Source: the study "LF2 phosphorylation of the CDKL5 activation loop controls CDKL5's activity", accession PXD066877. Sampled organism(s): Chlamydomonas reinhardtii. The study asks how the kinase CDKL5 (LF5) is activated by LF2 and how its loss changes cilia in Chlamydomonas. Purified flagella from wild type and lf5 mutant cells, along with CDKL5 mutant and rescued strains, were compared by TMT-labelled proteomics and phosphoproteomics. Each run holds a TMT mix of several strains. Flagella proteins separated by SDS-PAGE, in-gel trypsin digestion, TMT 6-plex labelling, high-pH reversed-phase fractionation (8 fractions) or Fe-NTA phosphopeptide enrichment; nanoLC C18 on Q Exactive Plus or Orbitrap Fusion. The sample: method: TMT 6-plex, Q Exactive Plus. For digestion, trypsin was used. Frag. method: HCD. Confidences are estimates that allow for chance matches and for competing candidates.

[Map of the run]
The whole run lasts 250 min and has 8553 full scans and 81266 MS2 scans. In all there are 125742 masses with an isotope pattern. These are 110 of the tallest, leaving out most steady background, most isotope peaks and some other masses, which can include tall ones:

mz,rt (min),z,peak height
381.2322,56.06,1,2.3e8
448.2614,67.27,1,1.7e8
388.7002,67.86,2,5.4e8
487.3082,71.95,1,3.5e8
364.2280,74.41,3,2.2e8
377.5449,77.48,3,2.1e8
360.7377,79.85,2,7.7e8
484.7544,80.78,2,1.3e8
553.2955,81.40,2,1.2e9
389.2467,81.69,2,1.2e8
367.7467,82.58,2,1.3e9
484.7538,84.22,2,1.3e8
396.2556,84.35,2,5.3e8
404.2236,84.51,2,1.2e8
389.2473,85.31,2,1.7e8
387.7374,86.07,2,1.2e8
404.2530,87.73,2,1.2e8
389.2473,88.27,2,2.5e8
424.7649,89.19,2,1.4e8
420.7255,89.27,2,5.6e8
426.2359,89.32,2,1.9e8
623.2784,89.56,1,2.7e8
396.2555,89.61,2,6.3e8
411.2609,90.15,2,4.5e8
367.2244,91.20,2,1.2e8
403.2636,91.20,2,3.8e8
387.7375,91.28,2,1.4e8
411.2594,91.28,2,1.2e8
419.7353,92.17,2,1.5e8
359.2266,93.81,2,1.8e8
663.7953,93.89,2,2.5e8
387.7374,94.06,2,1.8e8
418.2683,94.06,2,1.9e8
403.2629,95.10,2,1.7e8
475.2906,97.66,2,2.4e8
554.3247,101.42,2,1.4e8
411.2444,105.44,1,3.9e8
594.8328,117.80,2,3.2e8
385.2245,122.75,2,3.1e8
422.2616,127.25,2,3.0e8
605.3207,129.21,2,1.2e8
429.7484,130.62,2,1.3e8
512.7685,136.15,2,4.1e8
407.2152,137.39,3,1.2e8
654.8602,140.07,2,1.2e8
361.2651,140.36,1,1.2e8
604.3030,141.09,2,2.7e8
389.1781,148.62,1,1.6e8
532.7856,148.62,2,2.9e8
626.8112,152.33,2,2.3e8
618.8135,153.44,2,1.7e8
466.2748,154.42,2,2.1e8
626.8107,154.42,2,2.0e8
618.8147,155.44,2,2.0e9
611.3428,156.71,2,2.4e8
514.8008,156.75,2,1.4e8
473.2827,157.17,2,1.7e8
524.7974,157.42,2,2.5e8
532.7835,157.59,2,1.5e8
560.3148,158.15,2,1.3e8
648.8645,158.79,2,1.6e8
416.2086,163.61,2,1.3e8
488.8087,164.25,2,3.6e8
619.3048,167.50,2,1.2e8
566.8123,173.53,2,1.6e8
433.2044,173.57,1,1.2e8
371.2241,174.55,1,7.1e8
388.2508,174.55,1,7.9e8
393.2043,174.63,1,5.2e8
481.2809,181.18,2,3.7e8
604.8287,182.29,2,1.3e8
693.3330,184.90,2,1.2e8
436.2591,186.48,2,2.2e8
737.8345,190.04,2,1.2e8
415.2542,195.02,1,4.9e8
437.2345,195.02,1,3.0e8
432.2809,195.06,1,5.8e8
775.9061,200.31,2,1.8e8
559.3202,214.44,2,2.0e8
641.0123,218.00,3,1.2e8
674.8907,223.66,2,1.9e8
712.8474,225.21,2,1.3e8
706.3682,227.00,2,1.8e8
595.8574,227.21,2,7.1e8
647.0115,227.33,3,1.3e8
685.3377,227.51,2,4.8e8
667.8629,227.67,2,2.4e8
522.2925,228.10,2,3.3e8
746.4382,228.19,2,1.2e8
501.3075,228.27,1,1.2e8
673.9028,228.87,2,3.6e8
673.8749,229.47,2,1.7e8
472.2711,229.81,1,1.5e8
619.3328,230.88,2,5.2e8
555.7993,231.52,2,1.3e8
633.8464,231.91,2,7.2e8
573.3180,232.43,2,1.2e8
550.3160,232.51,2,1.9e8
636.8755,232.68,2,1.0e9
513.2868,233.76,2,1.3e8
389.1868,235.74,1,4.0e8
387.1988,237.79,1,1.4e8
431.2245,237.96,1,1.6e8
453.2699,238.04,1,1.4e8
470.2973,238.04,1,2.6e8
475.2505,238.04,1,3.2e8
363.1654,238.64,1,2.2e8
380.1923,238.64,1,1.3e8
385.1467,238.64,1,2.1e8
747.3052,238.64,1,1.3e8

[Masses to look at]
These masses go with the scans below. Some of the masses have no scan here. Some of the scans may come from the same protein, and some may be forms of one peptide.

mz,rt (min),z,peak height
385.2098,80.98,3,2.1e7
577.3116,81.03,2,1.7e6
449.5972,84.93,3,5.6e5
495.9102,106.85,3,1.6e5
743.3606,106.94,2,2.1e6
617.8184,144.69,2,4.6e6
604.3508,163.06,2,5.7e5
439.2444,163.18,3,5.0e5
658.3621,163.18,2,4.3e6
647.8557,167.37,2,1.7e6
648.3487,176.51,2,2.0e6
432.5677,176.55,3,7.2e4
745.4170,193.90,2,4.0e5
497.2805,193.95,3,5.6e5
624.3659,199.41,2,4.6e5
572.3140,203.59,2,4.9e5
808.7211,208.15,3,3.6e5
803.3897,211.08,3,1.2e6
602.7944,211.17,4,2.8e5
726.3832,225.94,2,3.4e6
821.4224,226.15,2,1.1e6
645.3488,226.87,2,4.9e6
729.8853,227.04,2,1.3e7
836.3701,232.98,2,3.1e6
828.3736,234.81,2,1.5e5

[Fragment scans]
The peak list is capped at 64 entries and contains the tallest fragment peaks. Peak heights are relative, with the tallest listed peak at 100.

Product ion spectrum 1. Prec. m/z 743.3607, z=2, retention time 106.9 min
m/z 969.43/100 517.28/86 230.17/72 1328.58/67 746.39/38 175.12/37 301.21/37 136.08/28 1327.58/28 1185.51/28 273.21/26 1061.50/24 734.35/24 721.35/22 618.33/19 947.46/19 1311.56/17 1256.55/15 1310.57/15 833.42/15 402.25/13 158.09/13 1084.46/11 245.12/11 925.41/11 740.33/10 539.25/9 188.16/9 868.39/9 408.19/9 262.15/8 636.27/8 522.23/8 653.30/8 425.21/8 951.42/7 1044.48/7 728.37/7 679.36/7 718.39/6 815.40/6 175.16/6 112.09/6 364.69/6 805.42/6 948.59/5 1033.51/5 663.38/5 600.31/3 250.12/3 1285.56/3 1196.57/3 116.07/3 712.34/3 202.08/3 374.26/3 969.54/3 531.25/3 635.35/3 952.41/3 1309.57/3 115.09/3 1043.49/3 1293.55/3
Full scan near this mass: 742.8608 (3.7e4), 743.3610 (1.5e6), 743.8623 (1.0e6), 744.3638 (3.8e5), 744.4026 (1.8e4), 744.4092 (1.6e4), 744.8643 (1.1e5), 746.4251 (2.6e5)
First choice: (+229.16)-ATDTQSNNYSR, probability 0.99
From: SAP domain-containing protein (CHLRE_11g467576v5, A0A2K3D7C1)
Peak annotations:
- 112.09: imm. R-NH3
- 136.08: imm. Y
- 158.09: y1-NH3
- 175.12: y1
- 202.08: internal-SN
- 230.17: intact tag
- 245.12: y2-NH3
- 262.15: y2
- 273.21: a1
- 301.21: b1
- 374.26: a2
- 402.25: b2
- 408.19: y3-NH3
- 425.21: y3
- 517.28: b3
- 522.23: y4-NH3
- 539.25: y4
- 600.31: b4-H2O
- 618.33: b4
- 636.27: y5-NH3
- 653.30: y5
- 718.39: a5
- 728.37: b5-H2O
- 734.35: precursor-H2O^2
- 740.33: y6
- 746.39: b5
- 805.42: a6
- 815.40: b6-H2O
- 833.42: b6
- 868.39: y7
- 947.46: b7
- 951.42: y8-H2O
- 952.41: y8-NH3
- 969.43: y8
- 1033.51: a8
- 1043.49: b8-H2O
- 1044.48: b8-NH3
- 1061.50: b8
- 1084.46: y9
- 1185.51: y10

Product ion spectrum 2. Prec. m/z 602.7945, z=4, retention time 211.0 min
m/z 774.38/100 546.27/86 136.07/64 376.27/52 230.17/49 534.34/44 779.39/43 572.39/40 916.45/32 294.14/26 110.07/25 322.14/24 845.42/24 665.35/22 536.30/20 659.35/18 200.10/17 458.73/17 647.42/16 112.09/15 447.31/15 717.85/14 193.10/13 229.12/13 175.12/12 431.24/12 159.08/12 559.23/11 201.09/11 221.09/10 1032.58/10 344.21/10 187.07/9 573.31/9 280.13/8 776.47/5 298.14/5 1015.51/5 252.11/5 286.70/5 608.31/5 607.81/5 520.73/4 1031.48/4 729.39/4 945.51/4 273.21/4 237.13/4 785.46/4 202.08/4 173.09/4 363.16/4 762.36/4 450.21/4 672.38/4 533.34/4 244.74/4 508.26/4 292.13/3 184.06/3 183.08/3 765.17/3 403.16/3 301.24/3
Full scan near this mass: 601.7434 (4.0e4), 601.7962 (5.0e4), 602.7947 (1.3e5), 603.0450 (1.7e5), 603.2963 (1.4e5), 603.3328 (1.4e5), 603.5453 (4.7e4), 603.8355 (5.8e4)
First choice: (+229.16)-NSDLDAEGYAQVHNEC(+57.02)K(+229.16), probability 0.99
From: Lysine--tRNA ligase (CHLRE_03g160500v5, A8J7C8)
Peak annotations:
- 110.07: imm. H
- 136.07: imm. Y
- 159.08: internal-DA-CO
- 173.09: internal-AE-CO
- 183.08: internal-AE-H2O
- 187.07: internal-DA
- 193.10: internal-GY-CO
- 200.10: internal-AQ
- 201.09: internal-AE
- 221.09: internal-GY
- 229.12: internal-DL
- 230.17: intact tag
- 237.13: internal-VH
- 252.11: internal-HN
- 292.13: internal-GYA
- 344.21: b1
- 363.16: internal-YAQ
- 376.27: y1
- 431.24: b2
- 450.21: y5-NH3^2
- 458.73: y5^2
- 508.26: y6^2
- 536.30: y2
- 546.27: b3
- 607.81: y8^2
- 608.31: y8^2 iso1
- 659.35: b4
- 665.35: y3
- 717.85: y10^2
- 762.36: y4-NH3
- 774.38: b5
- 779.39: y4
- 845.42: b6
- 916.45: y5
- 1015.51: y6
- 1031.48: b8

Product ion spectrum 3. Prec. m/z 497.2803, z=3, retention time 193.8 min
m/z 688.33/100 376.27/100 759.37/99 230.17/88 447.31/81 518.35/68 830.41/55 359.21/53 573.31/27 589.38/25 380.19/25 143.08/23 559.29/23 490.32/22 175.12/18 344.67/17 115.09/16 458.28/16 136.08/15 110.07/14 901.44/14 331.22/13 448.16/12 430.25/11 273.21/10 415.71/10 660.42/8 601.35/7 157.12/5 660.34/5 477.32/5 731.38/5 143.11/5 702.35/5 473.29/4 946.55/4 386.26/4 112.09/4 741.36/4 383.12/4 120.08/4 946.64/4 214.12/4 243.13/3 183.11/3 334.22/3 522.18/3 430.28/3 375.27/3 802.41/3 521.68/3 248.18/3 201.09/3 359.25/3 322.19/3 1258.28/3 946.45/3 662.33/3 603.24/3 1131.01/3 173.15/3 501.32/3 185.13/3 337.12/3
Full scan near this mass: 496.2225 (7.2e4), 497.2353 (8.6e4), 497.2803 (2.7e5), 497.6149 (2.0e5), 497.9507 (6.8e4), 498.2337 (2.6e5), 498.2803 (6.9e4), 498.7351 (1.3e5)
First choice: (+229.16)-EAEEAAAAAAK(+229.16), probability 0.99
From: RING-type domain-containing protein (CHLRE_01g007774v5, A0A2K3E565)
Peak annotations:
- 115.09: internal-AA-CO
- 143.08: internal-AA
- 201.09: internal-AE
- 214.12: internal-AAA
- 230.17: intact tag
- 331.22: a1
- 359.21: b1
- 359.25: y1-NH3
- 376.27: y1
- 430.25: b2
- 430.28: y2-NH3
- 447.31: y2
- 501.32: y3-NH3
- 518.35: y3
- 559.29: b3
- 589.38: y4
- 660.34: a4
- 660.42: y5
- 688.33: b4
- 731.38: a5
- 741.36: b5-H2O
- 759.37: b5
- 802.41: a6
- 830.41: b6
- 901.44: b7

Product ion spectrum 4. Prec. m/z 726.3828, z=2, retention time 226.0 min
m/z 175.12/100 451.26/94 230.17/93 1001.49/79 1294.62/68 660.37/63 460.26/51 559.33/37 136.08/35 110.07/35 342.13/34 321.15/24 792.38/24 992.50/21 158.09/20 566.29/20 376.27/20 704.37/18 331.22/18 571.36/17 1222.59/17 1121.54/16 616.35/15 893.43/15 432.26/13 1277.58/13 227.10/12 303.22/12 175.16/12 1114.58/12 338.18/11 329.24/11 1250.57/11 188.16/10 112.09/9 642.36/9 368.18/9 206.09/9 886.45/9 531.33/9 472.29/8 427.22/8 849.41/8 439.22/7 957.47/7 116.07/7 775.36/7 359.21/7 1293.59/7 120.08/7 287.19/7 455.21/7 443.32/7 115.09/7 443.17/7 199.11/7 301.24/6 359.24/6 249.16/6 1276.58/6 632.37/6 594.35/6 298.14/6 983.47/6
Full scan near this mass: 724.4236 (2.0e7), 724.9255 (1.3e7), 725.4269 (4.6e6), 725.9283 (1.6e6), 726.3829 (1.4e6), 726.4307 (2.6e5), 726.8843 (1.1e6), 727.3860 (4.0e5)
First choice: (+229.16)-TEVTPEDIYR, probability 0.99
From: Magnesium-chelatase subunit ChlI, chloroplastic (CHLI, Q94FT3)
Peak annotations:
- 112.09: imm. R-NH3
- 136.08: imm. Y
- 158.09: y1-NH3
- 175.12: y1
- 199.11: internal-TP
- 227.10: internal-PE
- 230.17: intact tag
- 303.22: a1
- 321.15: y2-NH3
- 331.22: b1
- 338.18: y2
- 342.13: internal-PED
- 427.22: internal-EVTP
- 432.26: a2
- 443.17: internal-TPED
- 451.26: y3
- 460.26: b2
- 531.33: a3
- 559.33: b3
- 566.29: y4
- 642.36: b4-H2O
- 660.37: b4
- 775.36: y6-NH3
- 792.38: y6
- 893.43: y7
- 992.50: y8
- 1001.49: b7
- 1114.58: b8
- 1121.54: y9

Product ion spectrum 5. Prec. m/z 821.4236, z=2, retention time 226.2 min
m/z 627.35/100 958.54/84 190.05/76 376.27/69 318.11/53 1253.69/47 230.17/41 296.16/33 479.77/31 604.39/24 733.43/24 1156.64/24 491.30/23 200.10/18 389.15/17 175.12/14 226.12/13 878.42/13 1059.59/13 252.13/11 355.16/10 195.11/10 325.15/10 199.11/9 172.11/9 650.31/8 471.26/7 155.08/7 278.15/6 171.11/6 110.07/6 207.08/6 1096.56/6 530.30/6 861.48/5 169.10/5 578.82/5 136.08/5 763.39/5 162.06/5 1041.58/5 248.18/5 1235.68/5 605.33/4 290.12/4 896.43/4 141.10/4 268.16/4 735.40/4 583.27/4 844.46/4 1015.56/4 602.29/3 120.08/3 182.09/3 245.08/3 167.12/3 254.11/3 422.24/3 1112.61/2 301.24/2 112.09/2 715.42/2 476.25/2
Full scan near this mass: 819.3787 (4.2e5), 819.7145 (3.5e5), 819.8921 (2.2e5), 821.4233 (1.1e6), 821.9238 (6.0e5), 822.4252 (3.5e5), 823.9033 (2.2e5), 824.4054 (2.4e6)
First choice: (+42.01)-M(+15.99)QAPPTPQELDK(+229.16), probability 0.99
From: SAP domain-containing protein (CHLRE_11g467576v5, A0A2K3D7C1)
Peak annotations:
- 141.10: internal-AP-CO
- 162.06: a1
- 167.12: internal-PP-CO
- 169.10: internal-AP
- 171.11: internal-PT-CO
- 172.11: internal-QA-CO
- 190.05: b1
- 195.11: internal-PP
- 199.11: internal-PT
- 200.10: internal-QA
- 226.12: internal-PQ
- 230.17: intact tag
- 254.11: b2-CH4SO
- 278.15: internal-PPT-H2O
- 290.12: a2
- 296.16: internal-PPT
- 318.11: b2
- 325.15: b3-CH4SO
- 355.16: internal-PQE
- 376.27: y1
- 389.15: b3
- 471.26: y6-NH3^2
- 479.77: y6^2
- 491.30: y2
- 530.30: y7^2
- 578.82: y8^2
- 583.27: internal-PQELD
- 604.39: y3
- 627.35: y9^2
- 650.31: internal-PPTPQE
- 715.42: y4-H2O
- 733.43: y4
- 844.46: y5-NH3
- 861.48: y5
- 958.54: y6
- 1041.58: y7-H2O
- 1059.59: y7
- 1156.64: y8
- 1235.68: y9-H2O
- 1253.69: y9

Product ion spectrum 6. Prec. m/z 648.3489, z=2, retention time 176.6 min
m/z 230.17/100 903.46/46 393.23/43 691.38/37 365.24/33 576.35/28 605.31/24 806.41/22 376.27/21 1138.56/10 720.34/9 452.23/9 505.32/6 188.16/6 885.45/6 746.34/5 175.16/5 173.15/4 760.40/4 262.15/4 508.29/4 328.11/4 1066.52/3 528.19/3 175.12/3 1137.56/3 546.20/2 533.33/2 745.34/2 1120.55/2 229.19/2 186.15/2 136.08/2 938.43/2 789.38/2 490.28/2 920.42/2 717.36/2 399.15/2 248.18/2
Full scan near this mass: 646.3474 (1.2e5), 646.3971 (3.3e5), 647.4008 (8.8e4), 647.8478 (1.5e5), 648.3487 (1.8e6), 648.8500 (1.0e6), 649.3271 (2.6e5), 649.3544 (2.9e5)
First choice: (+229.16)-YPN(+0.98)DAEK(+229.16), probability 0.99
From: Dynein light chain (LC10, A8J5C4)
Peak annotations:
- 136.08: imm. Y
- 230.17: intact tag
- 328.11: internal-PN(+0.98)D
- 365.24: a1
- 376.27: y1
- 393.23: b1
- 399.15: internal-PN(+0.98)DA
- 452.23: y6^2
- 490.28: b2
- 505.32: y2
- 528.19: internal-PN(+0.98)DAE
- 576.35: y3
- 605.31: b3
- 691.38: y4
- 720.34: b4
- 789.38: y5-NH3
- 806.41: y5
- 885.45: y6-H2O
- 903.46: y6
- 920.42: b6

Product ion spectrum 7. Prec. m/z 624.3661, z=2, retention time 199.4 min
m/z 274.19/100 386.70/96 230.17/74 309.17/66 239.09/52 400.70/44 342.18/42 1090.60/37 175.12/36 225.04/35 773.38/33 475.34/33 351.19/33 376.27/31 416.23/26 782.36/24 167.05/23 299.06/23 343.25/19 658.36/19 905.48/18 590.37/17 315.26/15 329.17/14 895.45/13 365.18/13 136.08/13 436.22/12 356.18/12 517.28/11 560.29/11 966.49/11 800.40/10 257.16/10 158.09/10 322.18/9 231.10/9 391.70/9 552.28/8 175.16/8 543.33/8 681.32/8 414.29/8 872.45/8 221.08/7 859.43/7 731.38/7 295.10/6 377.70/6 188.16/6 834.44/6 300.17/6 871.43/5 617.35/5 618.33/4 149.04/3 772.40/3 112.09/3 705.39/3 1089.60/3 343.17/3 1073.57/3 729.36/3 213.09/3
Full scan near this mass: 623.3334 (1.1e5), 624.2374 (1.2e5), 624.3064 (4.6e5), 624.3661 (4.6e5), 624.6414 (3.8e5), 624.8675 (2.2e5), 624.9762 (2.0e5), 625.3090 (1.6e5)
First choice: (+229.16)-LAEDDVK(+229.16), probability 0.99
From: adenylate kinase (CHLRE_12g494850v5, A8JDN2)
Peak annotations:
- 230.17: intact tag
- 315.26: a1
- 343.25: b1
- 376.27: y1
- 414.29: b2
- 475.34: y2
- 543.33: b3
- 590.37: y3
- 658.36: b4
- 705.39: y4
- 773.38: b5
- 834.44: y5
- 872.45: b6
- 905.48: y6

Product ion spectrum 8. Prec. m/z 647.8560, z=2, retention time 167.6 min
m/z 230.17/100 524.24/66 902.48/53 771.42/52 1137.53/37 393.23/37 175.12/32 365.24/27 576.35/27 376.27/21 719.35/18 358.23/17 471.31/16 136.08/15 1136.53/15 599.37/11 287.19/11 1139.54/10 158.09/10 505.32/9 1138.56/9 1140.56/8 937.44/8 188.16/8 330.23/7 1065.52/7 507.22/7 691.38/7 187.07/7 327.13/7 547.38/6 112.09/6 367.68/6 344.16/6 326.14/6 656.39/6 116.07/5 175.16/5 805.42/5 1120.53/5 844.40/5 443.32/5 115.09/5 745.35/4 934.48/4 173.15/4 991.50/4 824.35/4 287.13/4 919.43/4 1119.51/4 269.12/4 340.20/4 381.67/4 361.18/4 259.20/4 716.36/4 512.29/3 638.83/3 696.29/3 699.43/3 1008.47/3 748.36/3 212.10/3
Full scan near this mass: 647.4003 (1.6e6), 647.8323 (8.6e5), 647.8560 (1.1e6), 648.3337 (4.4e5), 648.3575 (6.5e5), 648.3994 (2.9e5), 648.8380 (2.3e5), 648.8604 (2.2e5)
Relative to scan 6, this peptide measures about 0.99 Da lighter. Recurring here: scan 6's b1, y1, y2, y3 and y4. Moved by the same mass: that scan's b4 to 719.35, b6 to 919.43, y5 to 805.42, y6 to 902.48.
First choice: (+229.16)-YPNDAEK(+229.16), probability 0.99
From: Dynein light chain (LC10, A8J5C4)
Peak annotations:
- 136.08: imm. Y
- 230.17: intact tag
- 327.13: internal-PND
- 365.24: a1
- 376.27: y1
- 393.23: b1
- 505.32: y2
- 576.35: y3
- 691.38: y4
- 719.35: b4
- 805.42: y5
- 902.48: y6
- 919.43: b6

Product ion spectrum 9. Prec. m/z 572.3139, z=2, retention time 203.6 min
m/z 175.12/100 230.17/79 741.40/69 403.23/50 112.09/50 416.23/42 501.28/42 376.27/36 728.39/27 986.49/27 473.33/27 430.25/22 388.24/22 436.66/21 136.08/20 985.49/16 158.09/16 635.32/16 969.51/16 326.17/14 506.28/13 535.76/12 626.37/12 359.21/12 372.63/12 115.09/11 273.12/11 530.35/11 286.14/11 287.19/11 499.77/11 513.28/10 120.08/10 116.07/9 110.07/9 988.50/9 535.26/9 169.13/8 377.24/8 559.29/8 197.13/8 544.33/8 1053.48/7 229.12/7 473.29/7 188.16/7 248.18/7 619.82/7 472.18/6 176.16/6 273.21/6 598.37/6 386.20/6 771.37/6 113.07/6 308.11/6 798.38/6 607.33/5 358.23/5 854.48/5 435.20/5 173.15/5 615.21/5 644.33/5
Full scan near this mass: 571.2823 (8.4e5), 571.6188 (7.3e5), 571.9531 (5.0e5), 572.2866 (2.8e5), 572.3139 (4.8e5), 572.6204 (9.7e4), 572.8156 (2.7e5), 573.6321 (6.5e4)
First choice: (+229.16)-GEPLDLDR, probability 0.99
From: Homoserine dehydrogenase (CHLRE_02g109550v5, A0A2K3E2W1)
Peak annotations:
- 112.09: imm. R-NH3
- 158.09: y1-NH3
- 175.12: y1
- 230.17: intact tag
- 273.12: y2-NH3
- 287.19: b1
- 326.17: internal-PLD
- 386.20: y3-NH3
- 388.24: a2
- 403.23: y3
- 416.23: b2
- 513.28: b3
- 598.37: a4
- 626.37: b4
- 728.39: y6
- 741.40: b5
- 854.48: b6
- 969.51: b7

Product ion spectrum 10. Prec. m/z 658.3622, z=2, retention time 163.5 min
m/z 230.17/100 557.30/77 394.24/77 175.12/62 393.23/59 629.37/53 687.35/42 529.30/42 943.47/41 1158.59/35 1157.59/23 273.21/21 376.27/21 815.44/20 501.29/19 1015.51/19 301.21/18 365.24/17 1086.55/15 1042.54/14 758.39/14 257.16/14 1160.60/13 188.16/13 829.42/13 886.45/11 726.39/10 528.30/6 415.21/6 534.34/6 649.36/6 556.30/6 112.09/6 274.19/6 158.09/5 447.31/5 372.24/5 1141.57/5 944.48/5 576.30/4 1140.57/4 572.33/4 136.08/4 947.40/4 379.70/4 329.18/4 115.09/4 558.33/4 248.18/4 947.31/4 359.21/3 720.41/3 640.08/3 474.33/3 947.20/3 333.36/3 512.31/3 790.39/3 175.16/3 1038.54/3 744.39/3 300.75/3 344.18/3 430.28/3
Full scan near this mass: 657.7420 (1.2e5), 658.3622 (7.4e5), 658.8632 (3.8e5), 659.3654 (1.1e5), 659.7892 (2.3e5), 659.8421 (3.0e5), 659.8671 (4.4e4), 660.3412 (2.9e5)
First choice: (+229.16)-AAEADAAGGVVR, probability 0.99
From: Homoserine dehydrogenase (CHLRE_02g109550v5, A0A2K3E2W1)
Peak annotations:
- 112.09: imm. R-NH3
- 158.09: y1-NH3
- 175.12: y1
- 230.17: intact tag
- 257.16: y2-NH3
- 273.21: a1
- 274.19: y2
- 301.21: b1
- 372.24: b2
- 430.28: y4
- 501.29: b3
- 558.33: y6
- 572.33: b4
- 629.37: y7
- 649.36: precursor-H2O^2
- 687.35: b5
- 726.39: y8-H2O
- 744.39: y8
- 758.39: b6
- 815.44: y9
- 829.42: b7
- 886.45: b8
- 943.47: b9
- 944.48: y10
- 1015.51: y11
- 1042.54: b10

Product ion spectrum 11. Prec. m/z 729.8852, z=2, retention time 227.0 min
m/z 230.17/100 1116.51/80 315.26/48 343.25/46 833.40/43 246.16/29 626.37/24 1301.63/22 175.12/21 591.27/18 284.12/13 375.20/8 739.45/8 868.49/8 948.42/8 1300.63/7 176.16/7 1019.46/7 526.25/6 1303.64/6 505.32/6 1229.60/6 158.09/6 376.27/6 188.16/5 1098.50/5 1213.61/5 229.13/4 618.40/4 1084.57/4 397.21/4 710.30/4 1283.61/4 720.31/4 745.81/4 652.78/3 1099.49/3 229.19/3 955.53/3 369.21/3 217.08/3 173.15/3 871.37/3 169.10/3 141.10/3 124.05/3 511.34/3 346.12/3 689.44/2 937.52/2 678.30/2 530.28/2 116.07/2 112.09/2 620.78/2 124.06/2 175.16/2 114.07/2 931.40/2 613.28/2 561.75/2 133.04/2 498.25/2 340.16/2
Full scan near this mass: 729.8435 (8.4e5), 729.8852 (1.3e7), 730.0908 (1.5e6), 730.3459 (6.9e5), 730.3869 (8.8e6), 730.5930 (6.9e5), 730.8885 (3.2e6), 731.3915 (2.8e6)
First choice: (+229.16)-LPADLESEEAR, probability 0.99
From: Lysine--tRNA ligase (CHLRE_03g160500v5, A8J7C8)
Peak annotations:
- 112.09: imm. R-NH3
- 141.10: internal-PA-CO
- 158.09: y1-NH3
- 169.10: internal-PA
- 175.12: y1
- 217.08: internal-ES
- 229.13: y2-NH3
- 230.17: intact tag
- 246.16: y2
- 284.12: internal-PAD
- 315.26: a1
- 343.25: b1
- 346.12: internal-ESE
- 375.20: y3
- 397.21: internal-PADL
- 511.34: b3
- 526.25: internal-PADLE
- 591.27: y5
- 613.28: internal-PADLES
- 626.37: b4
- 720.31: y6
- 739.45: b5
- 833.40: y7
- 868.49: b6
- 931.40: y8-NH3
- 937.52: b7-H2O
- 948.42: y8
- 955.53: b7
- 1019.46: y9
- 1084.57: b8
- 1098.50: y10-H2O
- 1099.49: y10-NH3
- 1116.51: y10
- 1213.61: b9

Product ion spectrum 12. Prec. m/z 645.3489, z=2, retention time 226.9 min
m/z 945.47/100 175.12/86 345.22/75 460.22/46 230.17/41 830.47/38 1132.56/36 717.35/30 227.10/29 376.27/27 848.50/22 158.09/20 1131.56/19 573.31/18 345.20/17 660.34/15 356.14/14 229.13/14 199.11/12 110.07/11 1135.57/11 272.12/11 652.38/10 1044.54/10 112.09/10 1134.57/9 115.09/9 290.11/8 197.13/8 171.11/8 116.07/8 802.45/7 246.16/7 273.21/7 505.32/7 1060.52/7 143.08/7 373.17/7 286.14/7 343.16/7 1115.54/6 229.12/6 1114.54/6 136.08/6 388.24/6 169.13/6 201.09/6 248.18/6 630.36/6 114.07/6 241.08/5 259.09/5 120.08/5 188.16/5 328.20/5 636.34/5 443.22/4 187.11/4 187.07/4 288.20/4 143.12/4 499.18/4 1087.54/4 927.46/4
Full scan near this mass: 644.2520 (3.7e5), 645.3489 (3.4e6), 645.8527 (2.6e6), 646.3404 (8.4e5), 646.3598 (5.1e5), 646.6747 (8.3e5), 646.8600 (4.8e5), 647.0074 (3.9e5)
First choice: (+229.16)-DDLSGLDVAR, probability 0.99
From: Homoserine dehydrogenase (CHLRE_02g109550v5, A0A2K3E2W1)
Peak annotations:
- 112.09: imm. R-NH3
- 143.12: internal-GL-CO
- 158.09: y1-NH3
- 171.11: internal-GL
- 175.12: y1
- 229.12: internal-DL
- 229.13: y2-NH3
- 230.17: intact tag
- 246.16: y2
- 286.14: internal-GLD
- 328.20: y3-NH3
- 345.20: b1
- 345.22: y3
- 373.17: internal-DLSG
- 443.22: y4-NH3
- 460.22: b2
- 573.31: b3
- 630.36: y6
- 636.34: precursor-H2O^2
- 660.34: b4
- 717.35: b5
- 830.47: y8
- 927.46: b7-H2O
- 945.47: b7
- 1044.54: b8

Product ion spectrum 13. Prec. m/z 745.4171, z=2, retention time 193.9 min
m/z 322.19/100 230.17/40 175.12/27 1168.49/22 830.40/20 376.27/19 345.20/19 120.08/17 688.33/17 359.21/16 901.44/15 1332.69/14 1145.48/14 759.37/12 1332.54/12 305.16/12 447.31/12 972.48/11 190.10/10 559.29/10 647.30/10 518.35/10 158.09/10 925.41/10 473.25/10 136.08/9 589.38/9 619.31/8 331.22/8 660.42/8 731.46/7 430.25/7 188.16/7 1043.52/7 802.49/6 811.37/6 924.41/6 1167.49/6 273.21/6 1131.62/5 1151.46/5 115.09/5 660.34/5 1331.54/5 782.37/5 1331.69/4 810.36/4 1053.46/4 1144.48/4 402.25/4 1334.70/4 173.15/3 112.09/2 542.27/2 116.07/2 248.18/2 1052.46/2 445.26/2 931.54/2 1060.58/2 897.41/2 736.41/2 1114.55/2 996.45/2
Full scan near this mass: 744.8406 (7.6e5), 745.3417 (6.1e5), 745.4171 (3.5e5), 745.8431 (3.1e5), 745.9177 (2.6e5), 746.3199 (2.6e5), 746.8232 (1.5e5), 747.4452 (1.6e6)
Same neutral mass as scan 3, in a different charge state and at about the same time. The peaks in common include scan 3's b5, b6, b7, y1, y2, y3, y4 and y5.
First choice: (+229.16)-EAEEAAAAAAK(+229.16), probability 0.99
From: RING-type domain-containing protein (CHLRE_01g007774v5, A0A2K3E565)
Peak annotations:
- 230.17: intact tag
- 331.22: a1
- 359.21: b1
- 376.27: y1
- 402.25: a2
- 430.25: b2
- 447.31: y2
- 518.35: y3
- 559.29: b3
- 589.38: y4
- 660.34: a4
- 660.42: y5
- 688.33: b4
- 731.46: y6
- 736.41: precursor-H2O^2
- 759.37: b5
- 802.49: y7
- 830.40: b6
- 901.44: b7
- 931.54: y8
- 972.48: b8
- 1043.52: b9
- 1060.58: y9
- 1114.55: b10
- 1131.62: y10

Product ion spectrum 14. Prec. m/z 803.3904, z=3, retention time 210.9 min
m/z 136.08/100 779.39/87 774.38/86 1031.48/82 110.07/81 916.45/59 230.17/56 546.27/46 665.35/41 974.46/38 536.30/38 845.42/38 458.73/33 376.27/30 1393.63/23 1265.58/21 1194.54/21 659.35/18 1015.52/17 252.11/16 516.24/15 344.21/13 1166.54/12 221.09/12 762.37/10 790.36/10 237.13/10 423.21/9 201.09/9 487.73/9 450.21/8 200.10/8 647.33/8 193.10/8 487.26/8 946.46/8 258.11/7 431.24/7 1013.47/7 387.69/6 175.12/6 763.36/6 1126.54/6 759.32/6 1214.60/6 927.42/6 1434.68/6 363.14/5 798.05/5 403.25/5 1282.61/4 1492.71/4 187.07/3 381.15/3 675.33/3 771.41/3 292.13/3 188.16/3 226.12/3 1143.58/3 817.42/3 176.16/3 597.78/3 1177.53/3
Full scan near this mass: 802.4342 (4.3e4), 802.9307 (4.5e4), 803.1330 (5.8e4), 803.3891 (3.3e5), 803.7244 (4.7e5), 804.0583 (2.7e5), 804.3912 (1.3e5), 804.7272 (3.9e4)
The same neutral mass as scan 2, at another charge and at about the same time. Shared peaks include scan 2's b8, y1, y2, y3, y4, y5, y5^2 and y6.
First choice: (+229.16)-NSDLDAEGYAQVHNEC(+57.02)K(+229.16), probability 0.99
From: Lysine--tRNA ligase (CHLRE_03g160500v5, A8J7C8)
Peak annotations:
- 110.07: imm. H
- 136.08: imm. Y
- 187.07: internal-DA
- 193.10: internal-GY-CO
- 200.10: internal-AQ
- 201.09: internal-AE
- 221.09: internal-GY
- 230.17: intact tag
- 237.13: internal-VH
- 252.11: internal-HN
- 258.11: internal-AEG
- 292.13: internal-GYA
- 344.21: b1
- 363.14: internal-HNE-H2O
- 376.27: y1
- 381.15: internal-HNE
- 403.25: a2
- 431.24: b2
- 450.21: y5-NH3^2
- 458.73: y5^2
- 536.30: y2
- 546.27: b3
- 647.33: y3-H2O
- 659.35: b4
- 665.35: y3
- 762.37: y4-NH3
- 774.38: b5
- 779.39: y4
- 817.42: a6
- 845.42: b6
- 916.45: y5
- 946.46: a7
- 974.46: b7
- 1013.47: b8-H2O
- 1015.52: y6
- 1031.48: b8
- 1126.54: y7-NH3
- 1143.58: y7
- 1166.54: a9
- 1194.54: b9
- 1214.60: y8
- 1265.58: b10
- 1393.63: b11
- 1434.68: y10
- 1492.71: b12

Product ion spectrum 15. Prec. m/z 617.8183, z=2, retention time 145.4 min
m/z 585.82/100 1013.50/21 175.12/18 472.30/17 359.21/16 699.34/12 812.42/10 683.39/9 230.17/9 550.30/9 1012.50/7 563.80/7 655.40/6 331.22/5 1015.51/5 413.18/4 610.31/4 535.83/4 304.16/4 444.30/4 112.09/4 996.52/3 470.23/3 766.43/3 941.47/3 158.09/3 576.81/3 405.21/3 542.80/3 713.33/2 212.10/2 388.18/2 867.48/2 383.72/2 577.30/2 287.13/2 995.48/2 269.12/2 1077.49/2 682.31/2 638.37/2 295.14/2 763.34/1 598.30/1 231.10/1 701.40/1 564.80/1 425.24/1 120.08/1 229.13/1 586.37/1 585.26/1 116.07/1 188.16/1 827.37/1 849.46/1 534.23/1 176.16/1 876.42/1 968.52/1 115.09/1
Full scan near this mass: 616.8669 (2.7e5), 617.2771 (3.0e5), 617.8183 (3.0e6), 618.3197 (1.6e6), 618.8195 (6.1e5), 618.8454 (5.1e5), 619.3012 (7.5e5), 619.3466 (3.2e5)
First choice: (+229.16)-ELPNM(+15.99)TER, probability 0.99
From: Lysine--tRNA ligase (CHLRE_03g160500v5, A8J7C8)
Peak annotations:
- 112.09: imm. R-NH3
- 158.09: y1-NH3
- 175.12: y1
- 230.17: intact tag
- 287.13: y2-NH3
- 304.16: y2
- 331.22: a1
- 359.21: b1
- 388.18: y3-NH3
- 405.21: y3
- 444.30: a2
- 472.30: b2
- 534.23: y4-H2O
- 585.82: precursor-CH4SO^2
- 655.40: a4
- 683.39: b4
- 699.34: y6-CH4SO
- 763.34: y6
- 766.43: b5-CH4SO
- 812.42: y7-CH4SO
- 867.48: b6-CH4SO
- 876.42: y7
- 996.52: b7-CH4SO

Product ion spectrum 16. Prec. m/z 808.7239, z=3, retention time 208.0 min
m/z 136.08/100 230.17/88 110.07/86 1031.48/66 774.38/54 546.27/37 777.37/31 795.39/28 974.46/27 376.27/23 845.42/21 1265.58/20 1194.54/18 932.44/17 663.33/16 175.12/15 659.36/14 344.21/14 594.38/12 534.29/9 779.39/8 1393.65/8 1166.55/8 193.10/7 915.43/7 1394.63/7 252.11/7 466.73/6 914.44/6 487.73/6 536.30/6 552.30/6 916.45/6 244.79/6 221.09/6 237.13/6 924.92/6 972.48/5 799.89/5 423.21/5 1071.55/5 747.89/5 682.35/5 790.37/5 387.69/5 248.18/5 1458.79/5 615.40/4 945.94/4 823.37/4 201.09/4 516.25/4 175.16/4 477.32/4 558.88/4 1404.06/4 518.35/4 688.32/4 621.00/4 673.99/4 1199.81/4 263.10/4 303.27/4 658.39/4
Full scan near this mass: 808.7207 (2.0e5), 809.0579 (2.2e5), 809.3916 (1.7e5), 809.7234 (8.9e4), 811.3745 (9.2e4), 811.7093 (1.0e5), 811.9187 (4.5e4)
Against scan 14, this peptide measures about 16.00 Da heavier. Recurring here: scan 14's b7, b8, b9, b10, b11, y1, y2 and y4. Moved by the same mass, divided by the ion's charge: that scan's y5 to 932.44, y5^2 to 466.73.
First choice: (+229.16)-NSDLDAEGYAQVH(+15.99)NEC(+57.02)K(+229.16), probability 0.55
From: Lysine--tRNA ligase (CHLRE_03g160500v5, A8J7C8), if the peptide is right
Peak annotations:
- 110.07: imm. H
- 136.08: imm. Y
- 193.10: internal-GY-CO
- 201.09: internal-AE
- 221.09: internal-GY
- 230.17: intact tag
- 344.21: b1
- 376.27: y1
- 466.73: y5^2
- 536.30: y2
- 546.27: b3
- 659.36: b4
- 774.38: b5
- 779.39: y4
- 790.37: y11^2
- 845.42: b6
- 914.44: y5-H2O
- 932.44: y5
- 974.46: b7
- 1031.48: b8
- 1166.55: a9
- 1194.54: b9
- 1265.58: b10
- 1393.65: b11

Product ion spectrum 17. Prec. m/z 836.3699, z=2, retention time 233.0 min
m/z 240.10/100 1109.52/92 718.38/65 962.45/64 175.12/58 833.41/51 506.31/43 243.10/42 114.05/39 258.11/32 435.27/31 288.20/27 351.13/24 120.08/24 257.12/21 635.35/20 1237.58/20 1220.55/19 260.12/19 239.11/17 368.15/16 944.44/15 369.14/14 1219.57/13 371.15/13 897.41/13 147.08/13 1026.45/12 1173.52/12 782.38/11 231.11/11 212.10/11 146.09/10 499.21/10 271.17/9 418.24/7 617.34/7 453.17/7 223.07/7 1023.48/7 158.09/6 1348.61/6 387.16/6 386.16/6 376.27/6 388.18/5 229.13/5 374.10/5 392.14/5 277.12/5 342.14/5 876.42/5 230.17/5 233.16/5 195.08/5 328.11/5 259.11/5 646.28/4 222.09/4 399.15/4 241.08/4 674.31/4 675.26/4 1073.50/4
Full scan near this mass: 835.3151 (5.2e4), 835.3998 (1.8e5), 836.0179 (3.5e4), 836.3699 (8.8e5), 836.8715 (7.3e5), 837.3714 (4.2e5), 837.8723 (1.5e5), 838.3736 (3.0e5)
First choice: (+42.01)-AEQQFEDM(+15.99)EAFLR, probability 0.99
From: Dynein light chain (LC10, A8J5C4)
Peak annotations:
- 114.05: b1
- 120.08: imm. F
- 158.09: y1-NH3
- 175.12: y1
- 243.10: b2
- 271.17: y2-NH3
- 288.20: y2
- 368.15: internal-EQQ-H2O
- 371.15: b3
- 386.16: internal-EQQ
- 392.14: internal-FED
- 418.24: y3-NH3
- 435.27: y3
- 499.21: b4
- 506.31: y4
- 617.34: y5-H2O
- 635.35: y5
- 646.28: b5
- 718.38: y6-CH4SO
- 782.38: y6
- 833.41: y7-CH4SO
- 897.41: y7
- 962.45: y8-CH4SO
- 1026.45: y8
- 1109.52: y9-CH4SO
- 1173.52: y9
- 1237.58: y10-CH4SO

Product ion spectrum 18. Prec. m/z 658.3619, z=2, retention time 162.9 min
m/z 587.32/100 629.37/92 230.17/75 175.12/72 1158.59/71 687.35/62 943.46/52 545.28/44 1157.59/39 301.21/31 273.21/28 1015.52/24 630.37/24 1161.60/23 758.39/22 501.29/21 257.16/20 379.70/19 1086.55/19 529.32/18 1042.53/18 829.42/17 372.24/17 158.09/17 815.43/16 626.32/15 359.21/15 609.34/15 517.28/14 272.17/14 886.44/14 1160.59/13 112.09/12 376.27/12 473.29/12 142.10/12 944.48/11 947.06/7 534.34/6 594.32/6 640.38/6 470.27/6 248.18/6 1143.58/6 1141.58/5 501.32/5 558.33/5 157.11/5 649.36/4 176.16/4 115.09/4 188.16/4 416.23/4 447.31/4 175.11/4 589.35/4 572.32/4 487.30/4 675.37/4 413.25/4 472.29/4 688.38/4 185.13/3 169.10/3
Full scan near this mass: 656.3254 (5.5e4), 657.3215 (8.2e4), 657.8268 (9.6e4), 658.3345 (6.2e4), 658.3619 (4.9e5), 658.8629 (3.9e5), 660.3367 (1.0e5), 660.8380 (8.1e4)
Same precursor as scan 10. Recurring here: that scan's b9, b10, y1, y6, y7, y9, y10 and y11.
First choice: (+229.16)-AAEADAAGGVVR, probability 0.99
From: Homoserine dehydrogenase (CHLRE_02g109550v5, A0A2K3E2W1)
Peak annotations:
- 112.09: imm. R-NH3
- 157.11: y1-H2O
- 158.09: y1-NH3
- 175.12: y1
- 230.17: intact tag
- 257.16: y2-NH3
- 273.21: a1
- 301.21: b1
- 372.24: b2
- 413.25: y4-NH3
- 470.27: y5-NH3
- 473.29: a3
- 487.30: y5
- 501.29: b3
- 558.33: y6
- 572.32: b4
- 629.37: y7
- 649.36: precursor-H2O^2
- 687.35: b5
- 758.39: b6
- 815.43: y9
- 829.42: b7
- 886.44: b8
- 943.46: b9
- 944.48: y10
- 1015.52: y11
- 1042.53: b10

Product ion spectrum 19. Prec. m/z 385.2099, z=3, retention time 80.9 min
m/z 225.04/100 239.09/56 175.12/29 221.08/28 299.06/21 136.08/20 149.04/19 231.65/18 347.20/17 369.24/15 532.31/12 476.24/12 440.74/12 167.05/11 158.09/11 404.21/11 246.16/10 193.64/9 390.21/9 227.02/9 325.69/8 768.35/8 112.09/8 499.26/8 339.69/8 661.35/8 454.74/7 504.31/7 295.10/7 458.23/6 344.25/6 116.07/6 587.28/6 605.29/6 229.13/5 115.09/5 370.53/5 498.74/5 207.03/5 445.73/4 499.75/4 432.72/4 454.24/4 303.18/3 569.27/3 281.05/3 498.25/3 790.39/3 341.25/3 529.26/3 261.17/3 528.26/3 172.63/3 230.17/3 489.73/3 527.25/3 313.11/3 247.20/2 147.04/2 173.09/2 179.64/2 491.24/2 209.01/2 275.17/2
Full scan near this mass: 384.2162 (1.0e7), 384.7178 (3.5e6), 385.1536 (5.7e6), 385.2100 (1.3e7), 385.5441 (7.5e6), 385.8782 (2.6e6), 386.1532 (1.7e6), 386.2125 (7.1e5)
First choice: (+229.16)-RYEETAR, probability 0.98
From: UBC core domain-containing protein (CHLRE_16g693700v5, A8JBJ3)
Peak annotations:
- 112.09: imm. R-NH3
- 136.08: imm. Y
- 158.09: y1-NH3
- 175.12: y1
- 193.64: b1^2
- 229.13: y2-NH3
- 230.17: intact tag
- 246.16: y2
- 275.17: b2^2
- 339.69: b3^2
- 347.20: y3
- 404.21: b4^2
- 445.73: b5-H2O^2
- 454.74: b5^2
- 458.23: y4-H2O
- 476.24: y4
- 532.31: b2-NH3
- 587.28: y5-H2O
- 605.29: y5
- 661.35: b3-NH3
- 768.35: y6
- 790.39: b4-NH3

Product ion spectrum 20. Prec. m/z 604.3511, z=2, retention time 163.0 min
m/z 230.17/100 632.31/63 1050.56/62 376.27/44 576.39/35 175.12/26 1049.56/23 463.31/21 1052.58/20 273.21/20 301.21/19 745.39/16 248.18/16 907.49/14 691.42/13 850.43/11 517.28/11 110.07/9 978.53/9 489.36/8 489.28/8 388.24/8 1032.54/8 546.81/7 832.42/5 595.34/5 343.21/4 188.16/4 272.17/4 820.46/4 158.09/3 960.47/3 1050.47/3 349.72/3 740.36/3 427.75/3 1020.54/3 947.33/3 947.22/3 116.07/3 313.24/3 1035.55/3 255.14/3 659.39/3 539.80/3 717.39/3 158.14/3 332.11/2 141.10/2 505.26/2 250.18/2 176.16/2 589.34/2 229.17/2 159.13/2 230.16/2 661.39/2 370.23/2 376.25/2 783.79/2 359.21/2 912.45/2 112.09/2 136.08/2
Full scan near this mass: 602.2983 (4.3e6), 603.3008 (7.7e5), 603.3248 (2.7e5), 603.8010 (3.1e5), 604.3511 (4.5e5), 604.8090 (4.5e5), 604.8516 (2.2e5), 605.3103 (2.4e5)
First choice: (+229.16)-ASEDISK(+229.16), probability 0.99
From: RING-type domain-containing protein (CHLRE_01g007774v5, A0A2K3E565)
Peak annotations:
- 230.17: intact tag
- 273.21: a1
- 301.21: b1
- 332.11: internal-SED
- 370.23: b2-H2O
- 376.27: y1
- 388.24: b2
- 463.31: y2
- 489.28: a3
- 517.28: b3
- 576.39: y3
- 595.34: precursor-H2O^2
- 632.31: b4
- 691.42: y4
- 745.39: b5
- 820.46: y5
- 832.42: b6
- 907.49: y6

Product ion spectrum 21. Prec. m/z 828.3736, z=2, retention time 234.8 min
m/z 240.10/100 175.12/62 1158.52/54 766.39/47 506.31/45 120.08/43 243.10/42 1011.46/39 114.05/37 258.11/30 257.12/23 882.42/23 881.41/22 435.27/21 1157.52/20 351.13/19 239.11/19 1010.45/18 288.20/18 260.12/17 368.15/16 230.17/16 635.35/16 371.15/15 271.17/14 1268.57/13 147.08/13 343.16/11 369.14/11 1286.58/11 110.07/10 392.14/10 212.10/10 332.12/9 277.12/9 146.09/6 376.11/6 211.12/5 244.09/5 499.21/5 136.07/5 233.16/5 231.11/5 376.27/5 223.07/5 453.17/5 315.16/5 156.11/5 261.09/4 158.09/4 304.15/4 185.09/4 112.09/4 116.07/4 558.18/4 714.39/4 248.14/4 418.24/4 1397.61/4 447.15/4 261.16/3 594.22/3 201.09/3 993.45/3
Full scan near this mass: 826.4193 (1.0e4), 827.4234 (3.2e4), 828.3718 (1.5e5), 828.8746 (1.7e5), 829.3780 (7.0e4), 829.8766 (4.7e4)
Relative to scan 17, this peptide measures about 15.99 Da lighter. The peaks in common include that scan's b2, b3, b4, y1, y2, y3, y4 and y5. Shifted by that mass: that scan's y6 to 766.39, y7 to 881.41, y8 to 1010.45, y9 to 1157.52.
First choice: (+42.01)-AEQQFEDMEAFLR, probability 0.99
From: Dynein light chain (LC10, A8J5C4)
Peak annotations:
- 112.09: imm. R-NH3
- 114.05: b1
- 120.08: imm. F
- 158.09: y1-NH3
- 175.12: y1
- 201.09: internal-EA
- 233.16: internal-FL-CO
- 240.10: internal-EQ-H2O
- 243.10: b2
- 257.12: internal-QQ
- 258.11: internal-EQ
- 261.09: internal-ME
- 261.16: internal-FL
- 271.17: y2-NH3
- 277.12: internal-FE
- 288.20: y2
- 332.12: internal-MEA
- 343.16: a3
- 371.15: b3
- 376.11: internal-EDM
- 392.14: internal-FED
- 418.24: y3-NH3
- 435.27: y3
- 447.15: internal-DMEA
- 499.21: b4
- 506.31: y4
- 635.35: y5
- 766.39: y6
- 881.41: y7
- 882.42: y7 iso1
- 1010.45: y8
- 1157.52: y9

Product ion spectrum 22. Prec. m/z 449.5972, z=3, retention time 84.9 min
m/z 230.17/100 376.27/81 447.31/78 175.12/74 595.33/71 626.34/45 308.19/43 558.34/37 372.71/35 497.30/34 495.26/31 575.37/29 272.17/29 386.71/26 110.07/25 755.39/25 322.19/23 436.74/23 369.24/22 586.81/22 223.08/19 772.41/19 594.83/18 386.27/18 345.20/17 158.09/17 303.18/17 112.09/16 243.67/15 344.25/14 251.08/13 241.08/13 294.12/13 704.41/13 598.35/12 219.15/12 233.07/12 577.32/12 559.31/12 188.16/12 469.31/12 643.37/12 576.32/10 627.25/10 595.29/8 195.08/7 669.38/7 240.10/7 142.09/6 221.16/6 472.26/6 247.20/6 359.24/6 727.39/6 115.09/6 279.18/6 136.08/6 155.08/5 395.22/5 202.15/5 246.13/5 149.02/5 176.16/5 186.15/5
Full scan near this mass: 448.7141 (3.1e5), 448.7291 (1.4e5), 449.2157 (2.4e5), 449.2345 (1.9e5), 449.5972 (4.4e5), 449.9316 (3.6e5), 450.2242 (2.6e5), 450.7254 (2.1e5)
First choice: (+229.16)-RQEEQAK(+229.16), probability 0.98
From: RING-type domain-containing protein (CHLRE_01g007774v5, A0A2K3E565)
Peak annotations:
- 112.09: imm. R-NH3
- 230.17: intact tag
- 322.19: b3^2
- 376.27: y1
- 386.27: b1
- 386.71: b4^2
- 447.31: y2
- 497.30: b2-NH3
- 558.34: y3-NH3
- 575.37: y3
- 626.34: b3-NH3
- 643.37: b3
- 704.41: y4
- 755.39: b4-NH3
- 772.41: b4

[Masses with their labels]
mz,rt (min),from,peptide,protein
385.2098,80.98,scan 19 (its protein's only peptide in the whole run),(+229.16)-RYEETAR,UBC core domain-containing protein (A8JBJ3) (rests on one peptide)
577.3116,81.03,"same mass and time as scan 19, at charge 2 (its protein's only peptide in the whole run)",(+229.16)-RYEETAR,UBC core domain-containing protein (A8JBJ3) (rests on one peptide)
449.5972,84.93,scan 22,(+229.16)-RQEEQAK(+229.16),RING-type domain-containing protein (A0A2K3E565)
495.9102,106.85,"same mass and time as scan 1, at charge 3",(+229.16)-ATDTQSNNYSR,SAP domain-containing protein (A0A2K3D7C1)
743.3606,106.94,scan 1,(+229.16)-ATDTQSNNYSR,SAP domain-containing protein (A0A2K3D7C1)
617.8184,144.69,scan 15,(+229.16)-ELPNM(+15.99)TER,Lysine--tRNA ligase (A8J7C8)
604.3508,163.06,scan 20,(+229.16)-ASEDISK(+229.16),RING-type domain-containing protein (A0A2K3E565)
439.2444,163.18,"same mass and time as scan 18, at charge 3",(+229.16)-AAEADAAGGVVR,Homoserine dehydrogenase (A0A2K3E2W1)
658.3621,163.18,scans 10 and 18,(+229.16)-AAEADAAGGVVR,Homoserine dehydrogenase (A0A2K3E2W1)
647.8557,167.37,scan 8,(+229.16)-YPNDAEK(+229.16),LC10
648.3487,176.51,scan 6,(+229.16)-YPN(+0.98)DAEK(+229.16),LC10
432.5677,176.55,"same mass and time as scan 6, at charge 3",(+229.16)-YPN(+0.98)DAEK(+229.16),LC10
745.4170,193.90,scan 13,(+229.16)-EAEEAAAAAAK(+229.16),RING-type domain-containing protein (A0A2K3E565)
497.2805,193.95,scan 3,(+229.16)-EAEEAAAAAAK(+229.16),RING-type domain-containing protein (A0A2K3E565)
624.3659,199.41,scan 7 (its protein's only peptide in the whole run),(+229.16)-LAEDDVK(+229.16),adenylate kinase (A8JDN2) (rests on one peptide)
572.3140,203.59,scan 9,(+229.16)-GEPLDLDR,Homoserine dehydrogenase (A0A2K3E2W1)
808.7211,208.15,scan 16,(+229.16)-NSDLDAEGYAQVH(+15.99)NEC(+57.02)K(+229.16) (uncertain),"Lysine--tRNA ligase (A8J7C8), if the peptide is right"
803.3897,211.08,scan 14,(+229.16)-NSDLDAEGYAQVHNEC(+57.02)K(+229.16),Lysine--tRNA ligase (A8J7C8)
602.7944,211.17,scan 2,(+229.16)-NSDLDAEGYAQVHNEC(+57.02)K(+229.16),Lysine--tRNA ligase (A8J7C8)
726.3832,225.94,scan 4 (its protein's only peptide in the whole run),(+229.16)-TEVTPEDIYR,CHLI (rests on one peptide)
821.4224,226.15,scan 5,(+42.01)-M(+15.99)QAPPTPQELDK(+229.16),SAP domain-containing protein (A0A2K3D7C1)
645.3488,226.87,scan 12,(+229.16)-DDLSGLDVAR,Homoserine dehydrogenase (A0A2K3E2W1)
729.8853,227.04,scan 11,(+229.16)-LPADLESEEAR,Lysine--tRNA ligase (A8J7C8)
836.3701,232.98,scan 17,(+42.01)-AEQQFEDM(+15.99)EAFLR,LC10
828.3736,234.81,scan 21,(+42.01)-AEQQFEDMEAFLR,LC10

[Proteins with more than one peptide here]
- Scans 1 and 5: 2 peptides of SAP domain-containing protein (CHLRE_11g467576v5, A0A2K3D7C1). These scans cover residues 1-12 and 273-283 of its 315 residues.
- Scans 2, 11, 14 and 15: 3 peptides of Lysine--tRNA ligase (CHLRE_03g160500v5, A8J7C8). These scans cover residues 169-185, 416-426 and 484-491 of its 591 residues. Scan 16 may belong here too.
- Scans 3, 13, 20 and 22: 3 peptides of RING-type domain-containing protein (CHLRE_01g007774v5, A0A2K3E565). These scans cover residues 230-236, 257-267 and 386-392 of its 734 residues.
- Scans 6, 8, 17 and 21: 2 peptides of Dynein light chain (LC10, A8J5C4). These scans cover residues 2-14 and 45-51 of its 103 residues.
- Scans 9, 10, 12 and 18: 3 peptides of Homoserine dehydrogenase (CHLRE_02g109550v5, A0A2K3E2W1). These scans cover residues 77-84, 229-238 and 291-302 of its 379 residues.